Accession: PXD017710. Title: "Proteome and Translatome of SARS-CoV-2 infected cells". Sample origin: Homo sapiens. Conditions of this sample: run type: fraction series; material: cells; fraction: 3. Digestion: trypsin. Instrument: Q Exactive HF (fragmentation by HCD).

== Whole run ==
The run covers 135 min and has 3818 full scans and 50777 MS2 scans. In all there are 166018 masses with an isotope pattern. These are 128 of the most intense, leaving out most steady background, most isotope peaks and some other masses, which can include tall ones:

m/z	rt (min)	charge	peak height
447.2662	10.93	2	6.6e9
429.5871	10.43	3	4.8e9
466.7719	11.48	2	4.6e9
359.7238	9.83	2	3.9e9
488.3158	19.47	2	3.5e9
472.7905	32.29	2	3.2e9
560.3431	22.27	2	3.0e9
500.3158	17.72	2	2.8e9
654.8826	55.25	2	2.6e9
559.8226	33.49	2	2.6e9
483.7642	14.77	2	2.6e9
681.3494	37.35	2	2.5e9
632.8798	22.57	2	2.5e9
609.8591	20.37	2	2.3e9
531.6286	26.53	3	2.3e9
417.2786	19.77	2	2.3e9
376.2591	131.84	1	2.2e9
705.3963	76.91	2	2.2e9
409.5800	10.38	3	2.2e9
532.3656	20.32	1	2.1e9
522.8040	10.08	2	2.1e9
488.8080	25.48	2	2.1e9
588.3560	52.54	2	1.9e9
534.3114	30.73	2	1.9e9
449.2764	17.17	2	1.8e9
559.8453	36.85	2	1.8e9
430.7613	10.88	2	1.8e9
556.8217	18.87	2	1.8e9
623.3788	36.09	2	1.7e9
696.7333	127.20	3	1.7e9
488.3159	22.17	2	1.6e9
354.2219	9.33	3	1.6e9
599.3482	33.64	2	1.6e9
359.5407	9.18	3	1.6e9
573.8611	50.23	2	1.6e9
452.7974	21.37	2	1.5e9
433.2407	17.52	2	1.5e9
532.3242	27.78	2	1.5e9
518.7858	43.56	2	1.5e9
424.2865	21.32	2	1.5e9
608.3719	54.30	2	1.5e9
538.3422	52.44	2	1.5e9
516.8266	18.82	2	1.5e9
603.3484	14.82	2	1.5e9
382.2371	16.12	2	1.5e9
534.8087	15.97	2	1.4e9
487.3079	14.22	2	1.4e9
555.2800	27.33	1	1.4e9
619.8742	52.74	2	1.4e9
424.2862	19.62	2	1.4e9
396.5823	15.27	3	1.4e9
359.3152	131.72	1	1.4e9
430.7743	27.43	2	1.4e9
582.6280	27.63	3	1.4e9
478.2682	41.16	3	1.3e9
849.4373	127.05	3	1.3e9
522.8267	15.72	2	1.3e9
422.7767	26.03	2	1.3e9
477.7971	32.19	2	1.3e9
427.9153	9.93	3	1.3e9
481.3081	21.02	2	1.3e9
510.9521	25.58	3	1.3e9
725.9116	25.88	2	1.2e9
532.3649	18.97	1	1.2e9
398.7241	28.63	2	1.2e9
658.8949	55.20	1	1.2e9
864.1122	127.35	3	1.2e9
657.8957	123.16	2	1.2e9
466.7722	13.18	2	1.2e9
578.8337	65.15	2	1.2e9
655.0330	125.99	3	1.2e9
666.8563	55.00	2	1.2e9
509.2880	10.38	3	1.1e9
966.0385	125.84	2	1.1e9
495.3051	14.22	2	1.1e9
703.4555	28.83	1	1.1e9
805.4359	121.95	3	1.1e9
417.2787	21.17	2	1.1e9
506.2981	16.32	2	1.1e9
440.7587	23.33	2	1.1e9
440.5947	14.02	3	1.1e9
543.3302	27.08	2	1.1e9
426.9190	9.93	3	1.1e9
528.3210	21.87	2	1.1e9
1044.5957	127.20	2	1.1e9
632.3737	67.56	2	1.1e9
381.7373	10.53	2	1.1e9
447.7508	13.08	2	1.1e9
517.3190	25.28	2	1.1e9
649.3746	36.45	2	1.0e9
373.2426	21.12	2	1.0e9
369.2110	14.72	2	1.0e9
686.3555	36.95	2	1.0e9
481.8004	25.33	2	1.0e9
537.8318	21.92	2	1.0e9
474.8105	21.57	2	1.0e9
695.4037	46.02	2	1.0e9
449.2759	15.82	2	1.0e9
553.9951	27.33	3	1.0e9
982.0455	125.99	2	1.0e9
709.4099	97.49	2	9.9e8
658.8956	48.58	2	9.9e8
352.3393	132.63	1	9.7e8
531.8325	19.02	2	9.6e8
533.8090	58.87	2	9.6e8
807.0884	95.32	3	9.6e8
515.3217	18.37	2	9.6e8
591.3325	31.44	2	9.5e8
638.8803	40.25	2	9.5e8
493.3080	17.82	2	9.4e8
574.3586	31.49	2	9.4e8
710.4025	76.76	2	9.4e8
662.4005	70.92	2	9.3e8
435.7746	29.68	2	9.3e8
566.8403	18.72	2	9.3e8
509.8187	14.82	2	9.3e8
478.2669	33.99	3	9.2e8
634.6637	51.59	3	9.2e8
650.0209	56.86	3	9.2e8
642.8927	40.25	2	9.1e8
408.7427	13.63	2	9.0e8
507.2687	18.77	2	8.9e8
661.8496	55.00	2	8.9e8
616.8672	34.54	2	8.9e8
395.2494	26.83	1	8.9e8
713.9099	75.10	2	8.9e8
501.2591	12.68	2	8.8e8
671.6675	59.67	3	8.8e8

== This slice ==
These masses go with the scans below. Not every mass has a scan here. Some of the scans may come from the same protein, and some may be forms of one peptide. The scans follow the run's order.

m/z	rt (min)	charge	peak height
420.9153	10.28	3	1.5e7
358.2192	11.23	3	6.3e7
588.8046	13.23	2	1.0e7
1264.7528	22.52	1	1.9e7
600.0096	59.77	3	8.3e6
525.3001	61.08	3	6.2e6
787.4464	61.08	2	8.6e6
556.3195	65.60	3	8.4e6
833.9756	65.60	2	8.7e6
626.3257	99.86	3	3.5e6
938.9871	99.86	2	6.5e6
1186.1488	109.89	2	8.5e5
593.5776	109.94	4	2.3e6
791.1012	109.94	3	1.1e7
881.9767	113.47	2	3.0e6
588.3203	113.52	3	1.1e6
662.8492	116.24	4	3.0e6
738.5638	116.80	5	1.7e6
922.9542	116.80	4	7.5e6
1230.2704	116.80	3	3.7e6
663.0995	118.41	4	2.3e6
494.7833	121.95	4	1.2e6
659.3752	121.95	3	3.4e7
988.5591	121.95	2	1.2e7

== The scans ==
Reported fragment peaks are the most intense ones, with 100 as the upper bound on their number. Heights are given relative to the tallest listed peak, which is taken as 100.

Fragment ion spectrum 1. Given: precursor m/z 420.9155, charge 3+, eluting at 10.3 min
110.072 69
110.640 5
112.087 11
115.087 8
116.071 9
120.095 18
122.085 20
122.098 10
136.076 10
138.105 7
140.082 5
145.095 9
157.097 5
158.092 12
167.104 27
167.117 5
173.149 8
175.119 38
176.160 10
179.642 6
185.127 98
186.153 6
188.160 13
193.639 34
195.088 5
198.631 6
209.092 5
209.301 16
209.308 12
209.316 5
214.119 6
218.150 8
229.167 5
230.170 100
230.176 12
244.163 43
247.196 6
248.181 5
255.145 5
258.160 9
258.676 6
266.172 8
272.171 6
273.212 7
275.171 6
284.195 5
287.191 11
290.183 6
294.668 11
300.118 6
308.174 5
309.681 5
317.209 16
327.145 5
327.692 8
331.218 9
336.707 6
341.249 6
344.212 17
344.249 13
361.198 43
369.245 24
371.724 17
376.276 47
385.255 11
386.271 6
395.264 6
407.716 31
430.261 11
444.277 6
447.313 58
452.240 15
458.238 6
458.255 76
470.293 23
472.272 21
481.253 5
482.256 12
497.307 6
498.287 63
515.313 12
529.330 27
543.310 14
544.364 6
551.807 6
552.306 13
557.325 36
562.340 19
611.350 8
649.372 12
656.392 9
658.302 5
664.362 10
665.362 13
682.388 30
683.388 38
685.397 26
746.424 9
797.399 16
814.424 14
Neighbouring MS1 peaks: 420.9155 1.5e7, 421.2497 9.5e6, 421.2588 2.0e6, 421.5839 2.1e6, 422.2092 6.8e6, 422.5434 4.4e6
Identified fragments: 376.276 [y1 +K[TMT6plex]], 447.313 [y2 +A], 562.340 [y3 +D], 649.372 [y4 +S], 746.424 [y5 +P], 386.271 [b1 +[TMT6plex]-R], 193.639 [b1^2], 515.313 [b2 +E], 258.160 [b2^2], 814.424 [b5 +PSD], 407.716 [b5^2], 497.307 [b2-18], 498.287 [b2-17], 797.399 [b5-17], 300.118 [int. PSD], 112.087 [imm R-17], 230.170 [whole tag]
Peptide: [TMT6plex]-REPSDAK[TMT6plex]
Confidence: 99%
Source protein: Unconventional myosin-XVIIIa (MYO18A, Q92614)

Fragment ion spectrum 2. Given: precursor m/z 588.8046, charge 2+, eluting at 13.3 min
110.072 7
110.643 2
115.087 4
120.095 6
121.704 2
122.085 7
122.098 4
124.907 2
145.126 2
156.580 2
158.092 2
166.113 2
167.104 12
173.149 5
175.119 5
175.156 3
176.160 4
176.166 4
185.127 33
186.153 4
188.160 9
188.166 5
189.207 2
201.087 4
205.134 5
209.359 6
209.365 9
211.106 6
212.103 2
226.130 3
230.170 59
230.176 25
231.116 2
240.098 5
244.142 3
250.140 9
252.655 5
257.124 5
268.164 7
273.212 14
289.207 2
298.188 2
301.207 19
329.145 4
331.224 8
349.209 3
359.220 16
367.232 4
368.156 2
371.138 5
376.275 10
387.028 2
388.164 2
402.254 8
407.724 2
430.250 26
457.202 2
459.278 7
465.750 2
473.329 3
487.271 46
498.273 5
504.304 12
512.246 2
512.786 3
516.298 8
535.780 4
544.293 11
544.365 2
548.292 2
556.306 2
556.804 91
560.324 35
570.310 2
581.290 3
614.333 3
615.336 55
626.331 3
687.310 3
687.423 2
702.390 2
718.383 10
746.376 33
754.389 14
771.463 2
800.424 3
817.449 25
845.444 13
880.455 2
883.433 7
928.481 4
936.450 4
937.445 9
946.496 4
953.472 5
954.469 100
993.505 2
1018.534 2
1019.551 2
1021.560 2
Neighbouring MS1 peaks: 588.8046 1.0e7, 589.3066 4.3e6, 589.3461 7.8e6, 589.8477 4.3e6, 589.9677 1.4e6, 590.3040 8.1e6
Identified fragments: no ion series assigned
Peptide: not identified

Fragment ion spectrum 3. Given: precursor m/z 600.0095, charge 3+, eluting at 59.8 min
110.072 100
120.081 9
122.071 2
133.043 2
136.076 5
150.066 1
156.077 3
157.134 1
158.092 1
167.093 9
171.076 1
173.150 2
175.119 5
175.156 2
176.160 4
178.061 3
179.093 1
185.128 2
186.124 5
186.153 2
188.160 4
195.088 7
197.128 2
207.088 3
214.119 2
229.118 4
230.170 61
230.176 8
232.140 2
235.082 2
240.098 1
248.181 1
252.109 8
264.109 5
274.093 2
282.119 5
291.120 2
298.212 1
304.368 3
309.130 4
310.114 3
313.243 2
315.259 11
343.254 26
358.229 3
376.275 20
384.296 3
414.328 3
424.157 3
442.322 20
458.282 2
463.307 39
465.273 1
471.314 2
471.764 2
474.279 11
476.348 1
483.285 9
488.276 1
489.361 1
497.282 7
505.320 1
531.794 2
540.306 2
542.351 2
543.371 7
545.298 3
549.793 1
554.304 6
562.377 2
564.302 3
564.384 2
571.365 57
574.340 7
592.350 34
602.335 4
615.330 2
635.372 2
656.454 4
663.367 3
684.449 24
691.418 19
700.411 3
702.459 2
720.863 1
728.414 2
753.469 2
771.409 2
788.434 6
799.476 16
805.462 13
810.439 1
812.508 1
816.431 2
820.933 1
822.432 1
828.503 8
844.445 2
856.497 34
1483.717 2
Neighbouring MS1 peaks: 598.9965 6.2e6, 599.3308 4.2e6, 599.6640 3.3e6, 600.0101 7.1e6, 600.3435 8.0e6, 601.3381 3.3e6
Identified fragments: 376.275 [y1 +K[TMT6plex]], 463.307 [y2 +S], 592.350 [y3 +E], 691.418 [y4 +V], 805.462 [y5 +N], 471.764 [y6^2 +H], 343.254 [b1 +[TMT6plex]-L], 442.322 [b2 +V], 571.365 [b3 +E], 684.449 [b4 +I], 799.476 [b5 +N[Deamidated]], 856.497 [b6 +G], 497.282 [b7^2 +H], 554.304 [b8^2 +N], 574.340 [y3-18], 788.434 [y5-17], 488.276 [b7-18^2], 545.298 [b8-18^2], 315.259 [a1], 414.328 [a2], 543.371 [a3], 656.454 [a4], 828.503 [a6], 167.093 [int. GH-28], 186.124 [int. NV-28], 195.088 [int. GH], 214.119 [int. NV], 229.118 [int. VE], 252.109 [int. HN], 309.130 [int. GHN], 310.114 [int. N[Deamidated]GH], 424.157 [int. N[Deamidated]GHN], 110.072 [imm H], 230.170 [whole tag]
Peptide: [TMT6plex]-LVEIN[Deamidated]GHNVESK[TMT6plex]
Confidence: 99%
Source protein: Unconventional myosin-XVIIIa (MYO18A, Q92614)

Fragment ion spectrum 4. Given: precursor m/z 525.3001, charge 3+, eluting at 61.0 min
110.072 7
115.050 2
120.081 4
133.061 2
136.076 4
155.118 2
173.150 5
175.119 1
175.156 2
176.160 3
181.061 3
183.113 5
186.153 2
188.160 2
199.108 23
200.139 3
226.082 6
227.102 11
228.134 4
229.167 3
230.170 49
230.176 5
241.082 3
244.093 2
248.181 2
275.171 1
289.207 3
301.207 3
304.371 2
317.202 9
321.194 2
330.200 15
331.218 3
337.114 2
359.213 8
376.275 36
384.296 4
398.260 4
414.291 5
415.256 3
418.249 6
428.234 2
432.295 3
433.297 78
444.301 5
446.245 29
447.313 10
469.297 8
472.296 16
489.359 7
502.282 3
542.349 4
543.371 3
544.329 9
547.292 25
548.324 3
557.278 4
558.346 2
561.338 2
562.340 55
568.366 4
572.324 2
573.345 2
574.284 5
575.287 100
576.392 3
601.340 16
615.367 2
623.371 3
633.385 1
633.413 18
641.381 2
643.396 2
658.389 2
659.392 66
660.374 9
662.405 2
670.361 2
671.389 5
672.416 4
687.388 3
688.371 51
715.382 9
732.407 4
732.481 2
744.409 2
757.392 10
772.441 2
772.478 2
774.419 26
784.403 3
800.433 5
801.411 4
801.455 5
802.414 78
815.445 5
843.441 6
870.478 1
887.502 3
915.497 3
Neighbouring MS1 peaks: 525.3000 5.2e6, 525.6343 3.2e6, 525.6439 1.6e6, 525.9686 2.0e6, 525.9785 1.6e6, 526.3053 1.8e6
Identified fragments: 376.275 [y1 +K[TMT6plex]], 433.297 [y2 +G], 562.340 [y3 +E], 659.392 [y4 +P], 330.200 [y4^2], 772.478 [y5 +L], 317.202 [b1 +[TMT6plex]-S], 446.245 [b2 +E], 575.287 [b3 +E], 688.371 [b4 +L], 802.414 [b5 +N], 915.497 [b6 +L], 544.329 [y3-18], 641.381 [y4-18], 321.194 [y4-18^2], 428.234 [b2-18], 557.278 [b3-18], 670.361 [b4-18], 784.403 [b5-18], 289.207 [a1], 418.249 [a2], 547.292 [a3], 660.374 [a4], 774.419 [a5], 887.502 [a6], 199.108 [int. PE-28], 200.139 [int. LN-28], 227.102 [int. PE], 228.134 [int. LN], 230.170 [whole tag]
Peptide: [TMT6plex]-SEELNLPEGK[TMT6plex]
Confidence: 99%
Source protein: Unconventional myosin-XVIIIa (MYO18A, Q92614)
Further peaks fit a co-eluting peptide: [TMT6plex]-SANIEAVDVAK[TMT6plex], 3+, precursor 525.64. Ions: 447.313 [y2], 502.282 [b3], 615.367 [b4], 744.409 [b5], 815.445 [b6]

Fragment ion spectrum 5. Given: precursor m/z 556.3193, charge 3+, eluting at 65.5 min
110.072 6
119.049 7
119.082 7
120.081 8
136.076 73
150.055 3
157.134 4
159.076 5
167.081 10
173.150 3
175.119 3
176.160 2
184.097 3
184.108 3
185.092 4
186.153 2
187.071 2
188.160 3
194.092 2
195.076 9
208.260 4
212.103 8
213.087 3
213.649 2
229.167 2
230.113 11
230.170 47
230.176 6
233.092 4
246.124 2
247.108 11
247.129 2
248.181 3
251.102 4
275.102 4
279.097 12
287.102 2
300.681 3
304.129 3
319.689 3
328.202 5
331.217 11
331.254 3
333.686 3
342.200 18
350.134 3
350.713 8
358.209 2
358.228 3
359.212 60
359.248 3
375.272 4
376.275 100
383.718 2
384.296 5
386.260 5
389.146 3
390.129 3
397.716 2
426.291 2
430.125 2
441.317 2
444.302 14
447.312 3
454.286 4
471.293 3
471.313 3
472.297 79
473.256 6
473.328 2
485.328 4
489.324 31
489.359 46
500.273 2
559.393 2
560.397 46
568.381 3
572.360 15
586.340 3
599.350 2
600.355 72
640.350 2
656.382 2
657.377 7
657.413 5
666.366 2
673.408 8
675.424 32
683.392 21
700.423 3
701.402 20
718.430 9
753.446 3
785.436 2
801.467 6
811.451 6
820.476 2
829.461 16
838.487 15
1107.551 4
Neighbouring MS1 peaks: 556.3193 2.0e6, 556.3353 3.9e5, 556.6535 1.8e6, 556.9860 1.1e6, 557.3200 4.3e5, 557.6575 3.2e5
Identified fragments: 376.275 [y1 +K[TMT6plex]], 489.359 [y2 +L], 560.397 [y3 +A], 675.424 [y4 +D], 838.487 [y5 +Y], 359.212 [b1 +[TMT6plex]-E], 472.297 [b2 +L], 600.355 [b3 +Q], 701.402 [b4 +T], 829.461 [b5 +Q], 1107.551 [b7 +YD], 359.248 [y1-17], 657.413 [y4-18], 820.476 [y5-18], 454.286 [b2-18], 683.392 [b4-18], 811.451 [b5-18], 331.217 [a1], 444.302 [a2], 572.360 [a3], 673.408 [a4], 801.467 [a5], 159.076 [int. DA-28], 187.071 [int. DA], 212.103 [int. QT-18], 230.113 [int. QT], 251.102 [int. YD-28], 279.097 [int. YD], 350.134 [int. YDA], 136.076 [imm Y], 230.170 [whole tag]
Peptide: [TMT6plex]-ELQTQYDALK[TMT6plex]
Confidence: 99%
Source protein: Unconventional myosin-XVIIIa (MYO18A, Q92614)

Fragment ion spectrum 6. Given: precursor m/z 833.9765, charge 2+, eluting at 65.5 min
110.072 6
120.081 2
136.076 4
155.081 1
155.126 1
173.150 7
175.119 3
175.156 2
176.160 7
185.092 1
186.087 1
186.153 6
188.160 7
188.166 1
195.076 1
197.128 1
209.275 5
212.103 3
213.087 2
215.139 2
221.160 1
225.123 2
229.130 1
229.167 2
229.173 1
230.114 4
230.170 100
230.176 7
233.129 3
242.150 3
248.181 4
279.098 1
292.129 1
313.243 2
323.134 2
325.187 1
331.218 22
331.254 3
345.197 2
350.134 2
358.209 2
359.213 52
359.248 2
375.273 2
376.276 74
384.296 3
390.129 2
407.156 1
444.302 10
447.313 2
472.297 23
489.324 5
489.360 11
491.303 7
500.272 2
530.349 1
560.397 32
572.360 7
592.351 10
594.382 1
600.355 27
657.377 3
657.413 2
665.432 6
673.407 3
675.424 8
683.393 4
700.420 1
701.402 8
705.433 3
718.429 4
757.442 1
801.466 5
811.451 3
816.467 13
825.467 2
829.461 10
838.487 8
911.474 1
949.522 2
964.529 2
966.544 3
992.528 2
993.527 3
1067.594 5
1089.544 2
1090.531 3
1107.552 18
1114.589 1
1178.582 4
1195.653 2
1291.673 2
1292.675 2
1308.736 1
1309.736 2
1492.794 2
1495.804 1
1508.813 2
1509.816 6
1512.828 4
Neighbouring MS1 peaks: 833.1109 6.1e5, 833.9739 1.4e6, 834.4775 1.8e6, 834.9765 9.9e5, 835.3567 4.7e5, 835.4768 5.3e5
Same neutral mass as scan 5, at another charge and at about the same time. Recurring here: that scan's b4, b5, b7, y1, y2, y3, y4 and y5.
Identified fragments: 376.276 [y1 +K[TMT6plex]], 489.360 [y2 +L], 560.397 [y3 +A], 675.424 [y4 +D], 838.487 [y5 +Y], 966.544 [y6 +Q], 1067.594 [y7 +T], 1195.653 [y8 +Q], 1308.736 [y9 +L], 359.213 [b1 +[TMT6plex]-E], 472.297 [b2 +L], 600.355 [b3 +Q], 701.402 [b4 +T], 829.461 [b5 +Q], 992.528 [b6 +Y], 1107.552 [b7 +D], 1178.582 [b8 +A], 1291.673 [b9 +L], 359.248 [y1-17], 657.413 [y4-18], 949.522 [y6-17], 683.393 [b4-18], 811.451 [b5-18], 1089.544 [b7-18], 1090.531 [b7-17], 331.218 [a1], 444.302 [a2], 572.360 [a3], 673.407 [a4], 801.466 [a5], 964.529 [a6], 825.467 [prec-17^2], 212.103 [int. QT-18], 230.114 [int. QT], 242.150 [int. LQ], 279.098 [int. YD], 292.129 [int. QY], 350.134 [int. YDA], 407.156 [int. QYD], 136.076 [imm Y], 230.170 [whole tag], 993.527 [b6 M+1], 1292.675 [b9 M+1], 1309.736 [y9 M+1]
Peptide: [TMT6plex]-ELQTQYDALK[TMT6plex]
Confidence: 99%
Source protein: Unconventional myosin-XVIIIa (MYO18A, Q92614)

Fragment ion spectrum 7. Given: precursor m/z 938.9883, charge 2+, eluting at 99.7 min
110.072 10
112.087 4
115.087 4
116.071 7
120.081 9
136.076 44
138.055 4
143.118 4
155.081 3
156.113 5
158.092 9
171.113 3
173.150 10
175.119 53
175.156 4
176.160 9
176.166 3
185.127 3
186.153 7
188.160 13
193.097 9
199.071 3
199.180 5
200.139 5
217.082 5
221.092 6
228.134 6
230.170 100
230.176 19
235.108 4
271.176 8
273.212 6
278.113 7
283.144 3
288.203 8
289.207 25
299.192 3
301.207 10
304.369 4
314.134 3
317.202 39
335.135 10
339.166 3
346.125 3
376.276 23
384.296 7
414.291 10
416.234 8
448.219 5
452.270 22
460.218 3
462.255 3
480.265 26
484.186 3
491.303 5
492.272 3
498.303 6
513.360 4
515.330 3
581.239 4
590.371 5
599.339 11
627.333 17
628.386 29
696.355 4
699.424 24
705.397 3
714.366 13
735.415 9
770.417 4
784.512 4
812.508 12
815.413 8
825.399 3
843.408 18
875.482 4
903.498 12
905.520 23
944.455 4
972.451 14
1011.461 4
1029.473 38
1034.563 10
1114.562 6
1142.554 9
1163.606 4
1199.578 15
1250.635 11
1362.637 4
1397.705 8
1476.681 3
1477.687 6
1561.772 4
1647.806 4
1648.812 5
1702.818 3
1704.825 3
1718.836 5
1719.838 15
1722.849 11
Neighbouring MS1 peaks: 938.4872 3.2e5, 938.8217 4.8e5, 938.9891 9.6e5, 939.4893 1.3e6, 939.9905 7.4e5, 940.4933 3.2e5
Identified fragments: 175.119 [y1 +R], 288.203 [y2 +I], 515.330 [y4 +NI], 735.415 [y6 +GY], 905.520 [y8 +GI], 1034.563 [y9 +E], 1163.606 [y10 +E], 1250.635 [y11 +S], 1397.705 [y12 +F], 317.202 [b1 +[TMT6plex]-S], 480.265 [b2 +Y], 627.333 [b3 +F], 714.366 [b4 +S], 843.408 [b5 +E], 972.451 [b6 +E], 1029.473 [b7 +G], 1142.554 [b8 +I], 1199.578 [b9 +G], 1362.637 [b10 +Y], 1476.681 [b11 +N], 158.092 [y1-17], 271.176 [y2-17], 498.303 [y4-17], 462.255 [b2-18], 696.355 [b4-18], 825.399 [b5-18], 1011.461 [b7-18], 289.207 [a1], 452.270 [a2], 599.339 [a3], 815.413 [a5], 944.455 [a6], 1114.562 [a8], 143.118 [int. GI-28], 171.113 [int. GI], 193.097 [int. GY-28], 199.071 [int. SE-18], 200.139 [int. NI-28], 217.082 [int. SE], 221.092 [int. GY], 228.134 [int. NI], 235.108 [int. FS], 278.113 [int. YN], 335.135 [int. GYN], 346.125 [int. SEE], 448.219 [int. IGYN], 112.087 [imm R-17], 120.081 [imm F], 136.076 [imm Y], 230.170 [whole tag], 1477.687 [b11 M+1]
Peptide: [TMT6plex]-SYFSEEGIGYNIIR
Confidence: 99%
Source protein: Lysosomal acid glucosylceramidase (GBA1, P04062)
Further peaks fit a co-eluting peptide: [TMT6plex]-AIVDALPPPC[Carbamidomethyl]ESAC[Carbamidomethyl]TVPTDVDK[TMT6plex], 3+, precursor 938.49. Ions: 376.276 [y1], 414.291 [b2], 491.303 [y2], 513.360 [b3], 590.371 [y3], 628.386 [b4], 699.424 [b5], 705.397 [y4], 812.508 [b6], 903.498 [y6]

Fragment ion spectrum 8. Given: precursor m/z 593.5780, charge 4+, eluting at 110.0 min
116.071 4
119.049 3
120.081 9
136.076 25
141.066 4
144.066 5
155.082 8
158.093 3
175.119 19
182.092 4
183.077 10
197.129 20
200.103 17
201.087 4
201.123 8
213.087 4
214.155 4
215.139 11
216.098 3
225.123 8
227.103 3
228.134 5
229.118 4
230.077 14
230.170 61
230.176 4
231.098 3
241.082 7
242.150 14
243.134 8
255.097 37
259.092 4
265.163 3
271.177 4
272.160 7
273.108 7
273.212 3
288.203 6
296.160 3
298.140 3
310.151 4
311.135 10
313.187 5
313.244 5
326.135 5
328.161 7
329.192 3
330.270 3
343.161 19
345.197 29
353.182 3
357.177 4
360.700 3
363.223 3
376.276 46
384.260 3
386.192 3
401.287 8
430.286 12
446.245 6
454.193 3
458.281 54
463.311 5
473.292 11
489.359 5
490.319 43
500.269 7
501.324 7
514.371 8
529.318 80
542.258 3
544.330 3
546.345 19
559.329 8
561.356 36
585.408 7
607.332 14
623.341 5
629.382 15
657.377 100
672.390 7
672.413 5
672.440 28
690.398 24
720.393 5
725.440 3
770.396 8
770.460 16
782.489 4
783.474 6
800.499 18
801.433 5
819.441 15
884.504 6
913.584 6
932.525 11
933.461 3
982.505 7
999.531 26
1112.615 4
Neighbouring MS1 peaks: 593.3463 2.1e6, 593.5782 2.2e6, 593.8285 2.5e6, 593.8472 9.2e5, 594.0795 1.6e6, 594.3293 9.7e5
Identified fragments: 376.276 [y1 +K[TMT6plex]], 490.319 [y2 +N], 561.356 [y3 +A], 690.398 [y4 +E], 819.441 [y5 +E], 932.525 [y6 +L], 345.197 [b1 +[TMT6plex]-D], 458.281 [b2 +L], 529.318 [b3 +A], 657.377 [b4 +Q], 770.460 [b5 +I], 884.504 [b6 +N], 999.531 [b7 +D], 1112.615 [b8 +L], 473.292 [y2-17], 544.330 [y3-17], 672.390 [y4-18], 982.505 [b7-17], 430.286 [a2], 501.324 [a3], 629.382 [a4], 183.077 [int. EA-18], 200.103 [int. AQ], 201.087 [int. EA], 201.123 [int. DL-28], 214.155 [int. QI-28], 215.139 [int. LE-28], 225.123 [int. LE-18], 228.134 [int. IN], 229.118 [int. DL], 230.077 [int. ND], 231.098 [int. EE-28], 241.082 [int. EE-18], 242.150 [int. QI], 243.134 [int. LE], 259.092 [int. EE], 313.187 [int. LAQ], 328.161 [int. QAQ], 343.161 [int. IND], 357.177 [int. DLQ], 230.170 [whole tag]
Peptide: [TMT6plex]-DLAQINDLQAQLEEANK[TMT6plex]
Confidence: 99%
Source protein: Unconventional myosin-XVIIIa (MYO18A, Q92614)

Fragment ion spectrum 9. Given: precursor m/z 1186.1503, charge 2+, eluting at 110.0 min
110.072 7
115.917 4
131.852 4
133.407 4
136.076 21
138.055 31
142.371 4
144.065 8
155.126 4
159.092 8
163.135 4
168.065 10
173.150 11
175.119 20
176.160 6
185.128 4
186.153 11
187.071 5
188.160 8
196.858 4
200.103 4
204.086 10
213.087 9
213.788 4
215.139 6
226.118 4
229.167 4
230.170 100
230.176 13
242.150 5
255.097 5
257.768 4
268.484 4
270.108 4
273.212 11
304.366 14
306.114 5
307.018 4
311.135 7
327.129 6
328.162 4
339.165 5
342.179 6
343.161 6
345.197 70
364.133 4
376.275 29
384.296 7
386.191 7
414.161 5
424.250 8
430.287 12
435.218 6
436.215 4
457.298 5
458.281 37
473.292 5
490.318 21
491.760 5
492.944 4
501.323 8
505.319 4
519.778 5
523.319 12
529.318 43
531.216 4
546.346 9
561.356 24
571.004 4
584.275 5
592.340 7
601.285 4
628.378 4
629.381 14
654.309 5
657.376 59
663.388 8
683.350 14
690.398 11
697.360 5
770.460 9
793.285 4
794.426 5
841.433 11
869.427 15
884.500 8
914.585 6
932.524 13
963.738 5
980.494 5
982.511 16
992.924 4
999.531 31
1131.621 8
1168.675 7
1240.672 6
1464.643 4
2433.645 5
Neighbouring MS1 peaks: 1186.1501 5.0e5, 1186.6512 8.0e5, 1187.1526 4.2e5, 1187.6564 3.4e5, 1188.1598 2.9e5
The same neutral mass as scan 8, in a different charge state and at about the same time. Shared peaks include that scan's b5, b6, b7, y1, y2, y3, y4 and y6.
Identified fragments: 376.275 [y1 +K[TMT6plex]], 490.318 [y2 +N], 561.356 [y3 +A], 690.398 [y4 +E], 932.524 [y6 +LE], 1131.621 [y8 +AQ], 345.197 [b1 +[TMT6plex]-D], 458.281 [b2 +L], 529.318 [b3 +A], 657.376 [b4 +Q], 770.460 [b5 +I], 884.500 [b6 +N], 999.531 [b7 +D], 1240.672 [b9 +LQ], 473.292 [y2-17], 982.511 [b7-17], 430.287 [a2], 501.323 [a3], 629.381 [a4], 328.162 [int. QAQ], 343.161 [int. IND], 230.170 [whole tag]
Peptide: [TMT6plex]-DLAQINDLQAQLEEANK[TMT6plex]
Confidence: 99%
Source protein: Unconventional myosin-XVIIIa (MYO18A, Q92614)

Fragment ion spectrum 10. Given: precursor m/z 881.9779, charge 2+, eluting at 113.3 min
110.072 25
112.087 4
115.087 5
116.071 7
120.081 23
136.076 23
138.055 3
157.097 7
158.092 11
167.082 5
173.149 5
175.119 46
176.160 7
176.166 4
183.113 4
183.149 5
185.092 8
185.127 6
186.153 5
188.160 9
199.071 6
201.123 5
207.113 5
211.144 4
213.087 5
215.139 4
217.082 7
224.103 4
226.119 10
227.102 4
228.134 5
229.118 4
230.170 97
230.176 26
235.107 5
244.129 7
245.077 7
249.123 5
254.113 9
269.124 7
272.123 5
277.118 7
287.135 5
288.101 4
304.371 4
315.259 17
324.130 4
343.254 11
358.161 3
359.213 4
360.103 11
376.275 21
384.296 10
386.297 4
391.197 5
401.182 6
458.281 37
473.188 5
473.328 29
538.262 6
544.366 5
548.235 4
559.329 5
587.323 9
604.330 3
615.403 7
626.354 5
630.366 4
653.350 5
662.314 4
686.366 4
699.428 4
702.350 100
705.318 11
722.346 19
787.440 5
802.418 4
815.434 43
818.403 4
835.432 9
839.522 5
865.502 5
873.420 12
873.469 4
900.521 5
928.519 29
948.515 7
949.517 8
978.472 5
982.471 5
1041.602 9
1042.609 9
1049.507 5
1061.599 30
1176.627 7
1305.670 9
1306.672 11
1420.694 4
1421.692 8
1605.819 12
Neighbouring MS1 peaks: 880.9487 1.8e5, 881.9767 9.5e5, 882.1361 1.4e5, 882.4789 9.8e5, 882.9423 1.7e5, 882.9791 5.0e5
Identified fragments: 175.119 [y1 +R], 538.262 [y4 +SFE], 722.346 [y6 +PS], 835.432 [y7 +L], 948.515 [y8 +I], 1061.599 [y9 +I], 1176.627 [y10 +D], 1305.670 [y11 +E], 1420.694 [y12 +D], 343.254 [b1 +[TMT6plex]-L], 458.281 [b2 +D], 587.323 [b3 +E], 702.350 [b4 +D], 815.434 [b5 +I], 928.519 [b6 +I], 1041.602 [b7 +L], 158.092 [y1-17], 287.135 [y2-17], 705.318 [y6-17], 818.403 [y7-17], 315.259 [a1], 559.329 [a3], 787.440 [a5], 900.521 [a6], 873.469 [prec-17^2], 157.097 [int. PS-28], 167.082 [int. PS-18], 183.149 [int. LP-28], 185.092 [int. PS], 201.123 [int. DI-28], 207.113 [int. SF-28], 211.144 [int. LP], 217.082 [int. DE-28], 229.118 [int. DI], 235.107 [int. SF], 245.077 [int. DE], 249.123 [int. FE-28], 254.113 [int. PSS-18], 272.123 [int. PSS], 277.118 [int. FE], 358.161 [int. EDI], 360.103 [int. DED], 473.188 [int. DEDI], 548.235 [int. PSSFE], 112.087 [imm R-17], 120.081 [imm F], 230.170 [whole tag], 949.517 [y8 M+1], 1042.609 [b7 M+1], 1306.672 [y11 M+1]
Peptide: [TMT6plex]-LDEDIILPSSFER
Confidence: 99%
Source protein: HERV-H LTR-associating protein 2 (HHLA2, Q9UM44)

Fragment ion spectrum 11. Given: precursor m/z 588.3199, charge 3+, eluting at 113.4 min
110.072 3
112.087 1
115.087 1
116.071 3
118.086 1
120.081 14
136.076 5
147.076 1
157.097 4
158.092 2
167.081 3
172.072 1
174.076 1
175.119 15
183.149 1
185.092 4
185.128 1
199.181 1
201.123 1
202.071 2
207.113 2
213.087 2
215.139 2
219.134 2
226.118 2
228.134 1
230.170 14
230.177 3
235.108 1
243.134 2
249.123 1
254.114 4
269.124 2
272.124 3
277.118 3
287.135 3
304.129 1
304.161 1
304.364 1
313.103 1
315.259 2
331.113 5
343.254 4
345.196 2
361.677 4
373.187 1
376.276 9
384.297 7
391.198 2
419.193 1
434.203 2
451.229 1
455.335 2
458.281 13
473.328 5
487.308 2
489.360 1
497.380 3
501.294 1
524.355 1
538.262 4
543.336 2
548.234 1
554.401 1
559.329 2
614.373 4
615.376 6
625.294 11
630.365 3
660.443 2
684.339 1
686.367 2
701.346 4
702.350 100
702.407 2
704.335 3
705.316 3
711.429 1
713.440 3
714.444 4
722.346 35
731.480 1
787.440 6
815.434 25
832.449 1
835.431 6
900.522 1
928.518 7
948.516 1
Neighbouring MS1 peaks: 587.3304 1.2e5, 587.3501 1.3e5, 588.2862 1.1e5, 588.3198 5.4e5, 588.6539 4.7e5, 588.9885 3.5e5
The same neutral mass as scan 10, at another charge and at about the same time. Recurring here: scan 10's b4, b5, b6, y1, y4, y6, y7 and y8.
Identified fragments: 175.119 [y1 +R], 304.161 [y2 +E], 451.229 [y3 +F], 226.118 [y3^2], 538.262 [y4 +S], 625.294 [y5 +S], 722.346 [y6 +P], 361.677 [y6^2], 835.431 [y7 +L], 948.516 [y8 +I], 343.254 [b1 +[TMT6plex]-L], 458.281 [b2 +D], 702.350 [b4 +ED], 815.434 [b5 +I], 928.518 [b6 +I], 158.092 [y1-17], 287.135 [y2-17], 434.203 [y3-17], 704.335 [y6-18], 705.316 [y6-17], 684.339 [b4-18], 315.259 [a1], 559.329 [a3], 787.440 [a5], 900.522 [a6], 157.097 [int. PS-28], 167.081 [int. PS-18], 185.092 [int. PS], 207.113 [int. SF-28], 235.108 [int. SF], 249.123 [int. FE-28], 254.114 [int. PSS-18], 272.124 [int. PSS], 277.118 [int. FE], 419.193 [int. PSSF], 548.234 [int. PSSFE], 112.087 [imm R-17], 120.081 [imm F], 230.170 [whole tag]
Peptide: [TMT6plex]-LDEDIILPSSFER
Confidence: 99%
Source protein: HERV-H LTR-associating protein 2 (HHLA2, Q9UM44)

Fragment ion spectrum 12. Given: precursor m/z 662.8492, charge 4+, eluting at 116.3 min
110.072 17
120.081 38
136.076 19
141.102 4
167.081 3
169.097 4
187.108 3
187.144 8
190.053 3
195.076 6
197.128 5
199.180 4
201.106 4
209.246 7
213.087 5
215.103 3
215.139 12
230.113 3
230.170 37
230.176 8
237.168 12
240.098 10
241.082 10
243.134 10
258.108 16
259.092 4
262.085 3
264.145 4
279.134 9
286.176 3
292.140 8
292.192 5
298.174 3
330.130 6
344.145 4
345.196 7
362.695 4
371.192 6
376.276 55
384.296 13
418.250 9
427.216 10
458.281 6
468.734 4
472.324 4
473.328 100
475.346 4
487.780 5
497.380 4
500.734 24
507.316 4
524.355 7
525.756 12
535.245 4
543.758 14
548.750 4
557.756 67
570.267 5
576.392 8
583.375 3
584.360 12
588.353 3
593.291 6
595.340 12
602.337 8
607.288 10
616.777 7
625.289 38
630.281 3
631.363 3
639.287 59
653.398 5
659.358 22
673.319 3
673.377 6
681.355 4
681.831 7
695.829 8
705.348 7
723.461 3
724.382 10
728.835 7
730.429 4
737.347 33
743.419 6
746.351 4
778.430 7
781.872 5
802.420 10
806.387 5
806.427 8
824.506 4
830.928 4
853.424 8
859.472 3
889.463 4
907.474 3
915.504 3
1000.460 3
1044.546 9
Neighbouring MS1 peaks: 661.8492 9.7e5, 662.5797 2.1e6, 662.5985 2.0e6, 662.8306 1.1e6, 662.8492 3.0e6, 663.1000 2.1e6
Identified fragments: 376.276 [y1 +K[TMT6plex]], 473.328 [y2 +P], 237.168 [y2^2], 730.429 [y4 +EQ], 859.472 [y5 +E], 345.196 [b1 +[TMT6plex]-D], 458.281 [b2 +L], 595.340 [b3 +H], 298.174 [b3^2], 724.382 [b4 +E], 362.695 [b4^2], 853.424 [b5 +E], 427.216 [b5^2], 1000.460 [b6 +M[Oxidation]], 500.734 [b6^2], 557.756 [b7^2 +N], 639.287 [b8^2 +Y], 695.829 [b9^2 +I], 746.351 [b10^2 +T], 781.872 [b11^2 +A], 583.375 [y3-18], 584.360 [y3-17], 889.463 [y13-17^2], 548.750 [b7-18^2], 630.281 [b8-18^2], 737.347 [b10-18^2], 187.144 [int. IT-28], 197.128 [int. IT-18], 215.139 [int. IT], 230.113 [int. EQ-28], 240.098 [int. EQ-18], 241.082 [int. EE-18], 243.134 [int. IE], 258.108 [int. EQ], 259.092 [int. EE], 262.085 [int. M[Oxidation]N], 286.176 [int. ITA], 110.072 [imm H], 136.076 [imm Y], 230.170 [whole tag]
Peptide: [TMT6plex]-DLHEEM[Oxidation]NYITAIIEEQPK[TMT6plex] via the M+1 peak
Confidence: 99%
Source protein: Protein farnesyltransferase/geranylgeranyltransferase type-1 subunit alpha (FNTA, P49354)

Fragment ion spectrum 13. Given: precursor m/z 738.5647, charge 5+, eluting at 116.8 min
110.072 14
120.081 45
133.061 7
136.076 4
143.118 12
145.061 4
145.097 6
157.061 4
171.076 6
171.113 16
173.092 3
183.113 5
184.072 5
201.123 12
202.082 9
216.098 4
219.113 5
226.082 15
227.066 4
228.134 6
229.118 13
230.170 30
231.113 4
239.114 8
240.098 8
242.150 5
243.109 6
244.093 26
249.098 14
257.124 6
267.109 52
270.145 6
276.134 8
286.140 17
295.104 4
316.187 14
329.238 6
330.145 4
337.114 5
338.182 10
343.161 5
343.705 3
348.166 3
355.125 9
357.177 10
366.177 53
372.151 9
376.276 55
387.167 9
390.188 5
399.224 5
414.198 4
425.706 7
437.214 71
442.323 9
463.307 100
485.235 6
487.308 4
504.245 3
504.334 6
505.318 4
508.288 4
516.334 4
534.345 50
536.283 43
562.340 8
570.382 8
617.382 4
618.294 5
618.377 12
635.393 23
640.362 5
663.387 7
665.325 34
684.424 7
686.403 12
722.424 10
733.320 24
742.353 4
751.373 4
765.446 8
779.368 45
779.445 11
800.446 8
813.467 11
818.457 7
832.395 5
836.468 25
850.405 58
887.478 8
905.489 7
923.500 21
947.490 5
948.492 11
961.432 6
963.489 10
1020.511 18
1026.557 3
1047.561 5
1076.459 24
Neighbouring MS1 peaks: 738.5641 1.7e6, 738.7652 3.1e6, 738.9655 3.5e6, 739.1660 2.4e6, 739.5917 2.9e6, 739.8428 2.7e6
Identified fragments: 376.276 [y1 +K[TMT6plex]], 463.307 [y2 +S], 534.345 [y3 +A], 635.393 [y4 +T], 722.424 [y5 +S], 779.445 [y6 +G], 836.468 [y7 +G], 923.500 [y8 +S], 267.109 [b2 +[Acetyl]-SH], 366.177 [b3 +V], 437.214 [b4 +A], 219.113 [b4^2], 536.283 [b5 +V], 665.325 [b6 +E], 779.368 [b7 +N], 390.188 [b7^2], 850.405 [b8 +A], 425.706 [b8^2], 963.489 [b9 +L], 1020.511 [b10 +G], 516.334 [y3-18], 617.382 [y4-18], 818.457 [y7-18], 905.489 [y8-18], 249.098 [b2-18], 348.166 [b3-18], 832.395 [b8-18], 239.114 [a2], 338.182 [a3], 508.288 [a5], 751.373 [a7], 143.118 [int. VA-28], 145.061 [int. SG], 145.097 [int. TA-28], 171.113 [int. VA], 173.092 [int. TA], 184.072 [int. NS-18], 201.123 [int. VE-28], 202.082 [int. NS], 216.098 [int. QS], 226.082 [int. EN-18], 228.134 [int. LN], 229.118 [int. VE], 242.150 [int. ALG], 243.109 [int. NQ], 244.093 [int. EN], 257.124 [int. QQ], 276.134 [int. QF], 286.140 [int. GLD], 343.161 [int. VEN], 357.177 [int. LDQ], 372.151 [int. DQQ], 399.224 [int. VAVE], 414.198 [int. AVEN], 485.235 [int. LDQQ], 110.072 [imm H], 120.081 [imm F], 230.170 [whole tag]
Peptide: [Acetyl]-SHVAVENALGLDQQFAGLDLNSSDNQSGGSTASK[TMT6plex]
Confidence: 99%
Source protein: ATP-dependent RNA helicase DDX3X (DDX3X, O00571)
Further peaks fit a co-eluting peptide: [TMT6plex]-DASDDLDDLNFFNQK[TMT6plex], 3+, precursor 739.04. Ions: 504.334 [y2], 618.294 [b4], 618.377 [y3], 733.320 [b5], 765.446 [y4], 961.432 [b7], 1026.557 [y6], 1076.459 [b8]

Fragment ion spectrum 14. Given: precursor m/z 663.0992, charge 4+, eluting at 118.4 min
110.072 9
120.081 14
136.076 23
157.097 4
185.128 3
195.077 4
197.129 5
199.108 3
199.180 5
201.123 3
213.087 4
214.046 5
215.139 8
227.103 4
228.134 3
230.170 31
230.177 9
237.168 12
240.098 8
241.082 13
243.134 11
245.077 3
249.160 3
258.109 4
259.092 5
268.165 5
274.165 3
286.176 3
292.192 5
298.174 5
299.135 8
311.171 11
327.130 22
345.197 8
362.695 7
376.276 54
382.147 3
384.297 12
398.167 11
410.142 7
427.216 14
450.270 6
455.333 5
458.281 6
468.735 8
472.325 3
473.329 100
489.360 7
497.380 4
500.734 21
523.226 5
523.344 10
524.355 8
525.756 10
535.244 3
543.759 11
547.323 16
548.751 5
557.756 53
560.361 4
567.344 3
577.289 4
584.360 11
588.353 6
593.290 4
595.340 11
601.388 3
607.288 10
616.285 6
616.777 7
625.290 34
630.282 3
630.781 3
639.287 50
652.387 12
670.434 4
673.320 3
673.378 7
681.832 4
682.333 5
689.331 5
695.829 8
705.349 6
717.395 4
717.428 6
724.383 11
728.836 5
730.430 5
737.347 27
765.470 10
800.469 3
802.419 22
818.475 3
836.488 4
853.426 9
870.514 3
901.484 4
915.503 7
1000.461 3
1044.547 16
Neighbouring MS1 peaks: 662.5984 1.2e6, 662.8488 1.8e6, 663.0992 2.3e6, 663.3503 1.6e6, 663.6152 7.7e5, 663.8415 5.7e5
Identified fragments: 376.276 [y1 +K[TMT6plex]], 473.329 [y2 +P], 237.168 [y2^2], 601.388 [y3 +Q], 730.430 [y4 +E], 345.197 [b1 +[TMT6plex]-D], 458.281 [b2 +L], 595.340 [b3 +H], 298.174 [b3^2], 724.383 [b4 +E], 362.695 [b4^2], 853.426 [b5 +E], 427.216 [b5^2], 1000.461 [b6 +M[Oxidation]], 500.734 [b6^2], 557.756 [b7^2 +N], 639.287 [b8^2 +Y], 695.829 [b9^2 +I], 584.360 [y3-17], 548.751 [b7-18^2], 630.282 [b8-18^2], 737.347 [b10-18^2], 567.344 [a3], 185.128 [int. AI], 197.129 [int. IT-18], 215.139 [int. IT], 240.098 [int. EQ-18], 241.082 [int. EE-18], 243.134 [int. IE], 258.109 [int. EQ], 259.092 [int. EE], 268.165 [int. ITA-18], 286.176 [int. ITA], 110.072 [imm H], 136.076 [imm Y], 230.170 [whole tag], 630.781 [b8-18^2 M+1]
Peptide: [TMT6plex]-DLHEEM[Oxidation]NYITAIIEEQPK[TMT6plex] via the M+2 peak
Confidence: 99%
Source protein: Protein farnesyltransferase/geranylgeranyltransferase type-1 subunit alpha (FNTA, P49354)

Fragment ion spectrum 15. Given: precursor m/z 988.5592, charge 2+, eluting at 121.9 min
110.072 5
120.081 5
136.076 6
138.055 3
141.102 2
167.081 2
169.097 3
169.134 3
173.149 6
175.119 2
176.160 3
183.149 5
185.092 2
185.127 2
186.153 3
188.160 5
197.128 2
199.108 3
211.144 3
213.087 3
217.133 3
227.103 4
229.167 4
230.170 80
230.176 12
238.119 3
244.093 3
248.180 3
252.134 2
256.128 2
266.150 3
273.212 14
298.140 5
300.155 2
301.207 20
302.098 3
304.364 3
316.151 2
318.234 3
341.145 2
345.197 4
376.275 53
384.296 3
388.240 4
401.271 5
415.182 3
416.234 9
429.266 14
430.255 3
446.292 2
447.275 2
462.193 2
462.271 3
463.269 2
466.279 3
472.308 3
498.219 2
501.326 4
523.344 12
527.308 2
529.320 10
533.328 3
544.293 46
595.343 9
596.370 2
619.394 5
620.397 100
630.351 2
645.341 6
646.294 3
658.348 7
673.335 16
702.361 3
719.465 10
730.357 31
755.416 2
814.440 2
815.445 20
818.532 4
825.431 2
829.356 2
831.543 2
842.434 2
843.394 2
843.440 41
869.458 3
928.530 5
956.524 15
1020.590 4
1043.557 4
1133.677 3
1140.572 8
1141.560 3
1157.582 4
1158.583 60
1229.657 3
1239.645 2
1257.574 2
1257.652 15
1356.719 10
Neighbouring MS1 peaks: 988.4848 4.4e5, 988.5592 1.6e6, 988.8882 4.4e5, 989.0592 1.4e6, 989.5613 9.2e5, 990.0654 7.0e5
Identified fragments: 376.275 [y1 +K[TMT6plex]], 523.344 [y2 +F], 620.397 [y3 +P], 719.465 [y4 +V], 818.532 [y5 +V], 1020.590 [y7 +SD], 1133.677 [y8 +L], 301.207 [b1 +[TMT6plex]-A], 429.266 [b2 +Q], 544.293 [b3 +D], 673.335 [b4 +E], 730.357 [b5 +G], 843.440 [b6 +L], 956.524 [b7 +L], 1043.557 [b8 +S], 1158.583 [b9 +D], 1257.652 [b10 +V], 1356.719 [b11 +V], 825.431 [b6-18], 1140.572 [b9-18], 1141.560 [b9-17], 1239.645 [b10-18], 273.212 [a1], 401.271 [a2], 645.341 [a4], 702.361 [a5], 815.445 [a6], 928.530 [a7], 1229.657 [a10], 169.134 [int. VP-28], 197.128 [int. VP], 244.093 [int. QD], 298.140 [int. LSD-18], 300.155 [int. EGL], 302.098 [int. DEG], 316.151 [int. LSD], 415.182 [int. DEGL], 120.081 [imm F], 230.170 [whole tag]
Peptide: [TMT6plex]-AQDEGLLSDVVPFK[TMT6plex]
Confidence: 99%
Source protein: Trifunctional enzyme subunit beta, mitochondrial (HADHB, P55084)

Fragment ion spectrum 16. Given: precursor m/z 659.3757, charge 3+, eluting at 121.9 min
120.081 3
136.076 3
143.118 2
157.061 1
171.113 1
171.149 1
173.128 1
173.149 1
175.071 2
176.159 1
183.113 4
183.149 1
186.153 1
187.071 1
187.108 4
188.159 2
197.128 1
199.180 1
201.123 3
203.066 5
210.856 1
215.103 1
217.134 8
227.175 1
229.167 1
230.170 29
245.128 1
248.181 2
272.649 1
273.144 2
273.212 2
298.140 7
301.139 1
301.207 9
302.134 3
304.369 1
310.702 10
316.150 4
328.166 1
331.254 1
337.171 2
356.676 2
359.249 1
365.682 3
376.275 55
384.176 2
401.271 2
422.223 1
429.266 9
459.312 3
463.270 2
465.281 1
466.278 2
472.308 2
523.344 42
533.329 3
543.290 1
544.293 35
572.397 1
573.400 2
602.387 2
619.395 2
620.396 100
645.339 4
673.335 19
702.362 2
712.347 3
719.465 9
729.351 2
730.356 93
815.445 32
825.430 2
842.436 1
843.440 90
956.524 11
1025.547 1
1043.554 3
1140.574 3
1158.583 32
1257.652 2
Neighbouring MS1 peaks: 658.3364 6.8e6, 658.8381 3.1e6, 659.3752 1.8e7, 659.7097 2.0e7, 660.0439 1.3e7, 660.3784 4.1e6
The same neutral mass as scan 15, in a different charge state and at about the same time. Recurring here: scan 15's b7, b8, b9, b10, y1, y2, y3 and y4.
Identified fragments: 376.275 [y1 +K[TMT6plex]], 523.344 [y2 +F], 620.396 [y3 +P], 310.702 [y3^2], 719.465 [y4 +V], 301.207 [b1 +[TMT6plex]-A], 429.266 [b2 +Q], 544.293 [b3 +D], 673.335 [b4 +E], 730.356 [b5 +G], 843.440 [b6 +L], 956.524 [b7 +L], 1043.554 [b8 +S], 1158.583 [b9 +D], 1257.652 [b10 +V], 359.249 [y1-17], 602.387 [y3-18], 712.347 [b5-18], 825.430 [b6-18], 1025.547 [b8-18], 1140.574 [b9-18], 273.212 [a1], 401.271 [a2], 645.339 [a4], 702.362 [a5], 815.445 [a6], 143.118 [int. GL-28], 171.113 [int. GL], 173.128 [int. LS-28], 175.071 [int. SD-28], 183.113 [int. LS-18], 187.071 [int. EG], 187.108 [int. DV-28], 197.128 [int. VP], 199.180 [int. LL-28], 201.123 [int. LS], 203.066 [int. SD], 215.103 [int. DV], 217.134 [int. PF-28], 227.175 [int. LL], 245.128 [int. PF], 298.140 [int. LSD-18], 302.134 [int. SDV], 316.150 [int. LSD], 120.081 [imm F], 230.170 [whole tag]
Peptide: [TMT6plex]-AQDEGLLSDVVPFK[TMT6plex]
Confidence: 99%
Source protein: Trifunctional enzyme subunit beta, mitochondrial (HADHB, P55084)

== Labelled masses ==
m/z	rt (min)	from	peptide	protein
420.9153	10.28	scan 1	[TMT6plex]-REPSDAK[TMT6plex]	MYO18A
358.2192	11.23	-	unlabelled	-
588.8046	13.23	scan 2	unlabelled	-
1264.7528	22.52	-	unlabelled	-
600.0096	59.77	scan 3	[TMT6plex]-LVEIN[Deamidated]GHNVESK[TMT6plex]	MYO18A
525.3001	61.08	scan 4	[TMT6plex]-SEELNLPEGK[TMT6plex]	MYO18A
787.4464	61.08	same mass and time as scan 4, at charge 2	[TMT6plex]-SEELNLPEGK[TMT6plex]	MYO18A
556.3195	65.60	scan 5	[TMT6plex]-ELQTQYDALK[TMT6plex]	MYO18A
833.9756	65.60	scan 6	[TMT6plex]-ELQTQYDALK[TMT6plex]	MYO18A
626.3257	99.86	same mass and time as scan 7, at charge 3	[TMT6plex]-SYFSEEGIGYNIIR	GBA1
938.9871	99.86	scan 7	[TMT6plex]-SYFSEEGIGYNIIR	GBA1
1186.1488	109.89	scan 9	[TMT6plex]-DLAQINDLQAQLEEANK[TMT6plex]	MYO18A
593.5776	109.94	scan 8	[TMT6plex]-DLAQINDLQAQLEEANK[TMT6plex]	MYO18A
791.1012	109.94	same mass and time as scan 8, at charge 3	[TMT6plex]-DLAQINDLQAQLEEANK[TMT6plex]	MYO18A
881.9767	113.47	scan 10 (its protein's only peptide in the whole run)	[TMT6plex]-LDEDIILPSSFER	HHLA2 (rests on one peptide)
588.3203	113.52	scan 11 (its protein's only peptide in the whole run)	[TMT6plex]-LDEDIILPSSFER	HHLA2 (rests on one peptide)
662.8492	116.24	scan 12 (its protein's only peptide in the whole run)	[TMT6plex]-DLHEEM[Oxidation]NYITAIIEEQPK[TMT6plex] via the M+1 peak	FNTA (rests on one peptide)
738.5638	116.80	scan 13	[Acetyl]-SHVAVENALGLDQQFAGLDLNSSDNQSGGSTASK[TMT6plex]	DDX3X
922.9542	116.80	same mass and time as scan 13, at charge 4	[Acetyl]-SHVAVENALGLDQQFAGLDLNSSDNQSGGSTASK[TMT6plex]	DDX3X
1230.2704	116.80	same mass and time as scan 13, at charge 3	[Acetyl]-SHVAVENALGLDQQFAGLDLNSSDNQSGGSTASK[TMT6plex]	DDX3X
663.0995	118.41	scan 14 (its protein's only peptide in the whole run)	[TMT6plex]-DLHEEM[Oxidation]NYITAIIEEQPK[TMT6plex] via the M+2 peak	FNTA (rests on one peptide)
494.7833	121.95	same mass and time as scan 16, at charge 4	[TMT6plex]-AQDEGLLSDVVPFK[TMT6plex]	HADHB
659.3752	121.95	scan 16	[TMT6plex]-AQDEGLLSDVVPFK[TMT6plex]	HADHB
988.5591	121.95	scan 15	[TMT6plex]-AQDEGLLSDVVPFK[TMT6plex]	HADHB

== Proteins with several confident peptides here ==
- Scans 1, 3, 4, 5, 6, 8 and 9: 5 peptides of Unconventional myosin-XVIIIa (MYO18A, Q92614). These scans cover residues 276-287, 329-335, 368-377, 1328-1337 and 1772-1788 of its 2054 residues.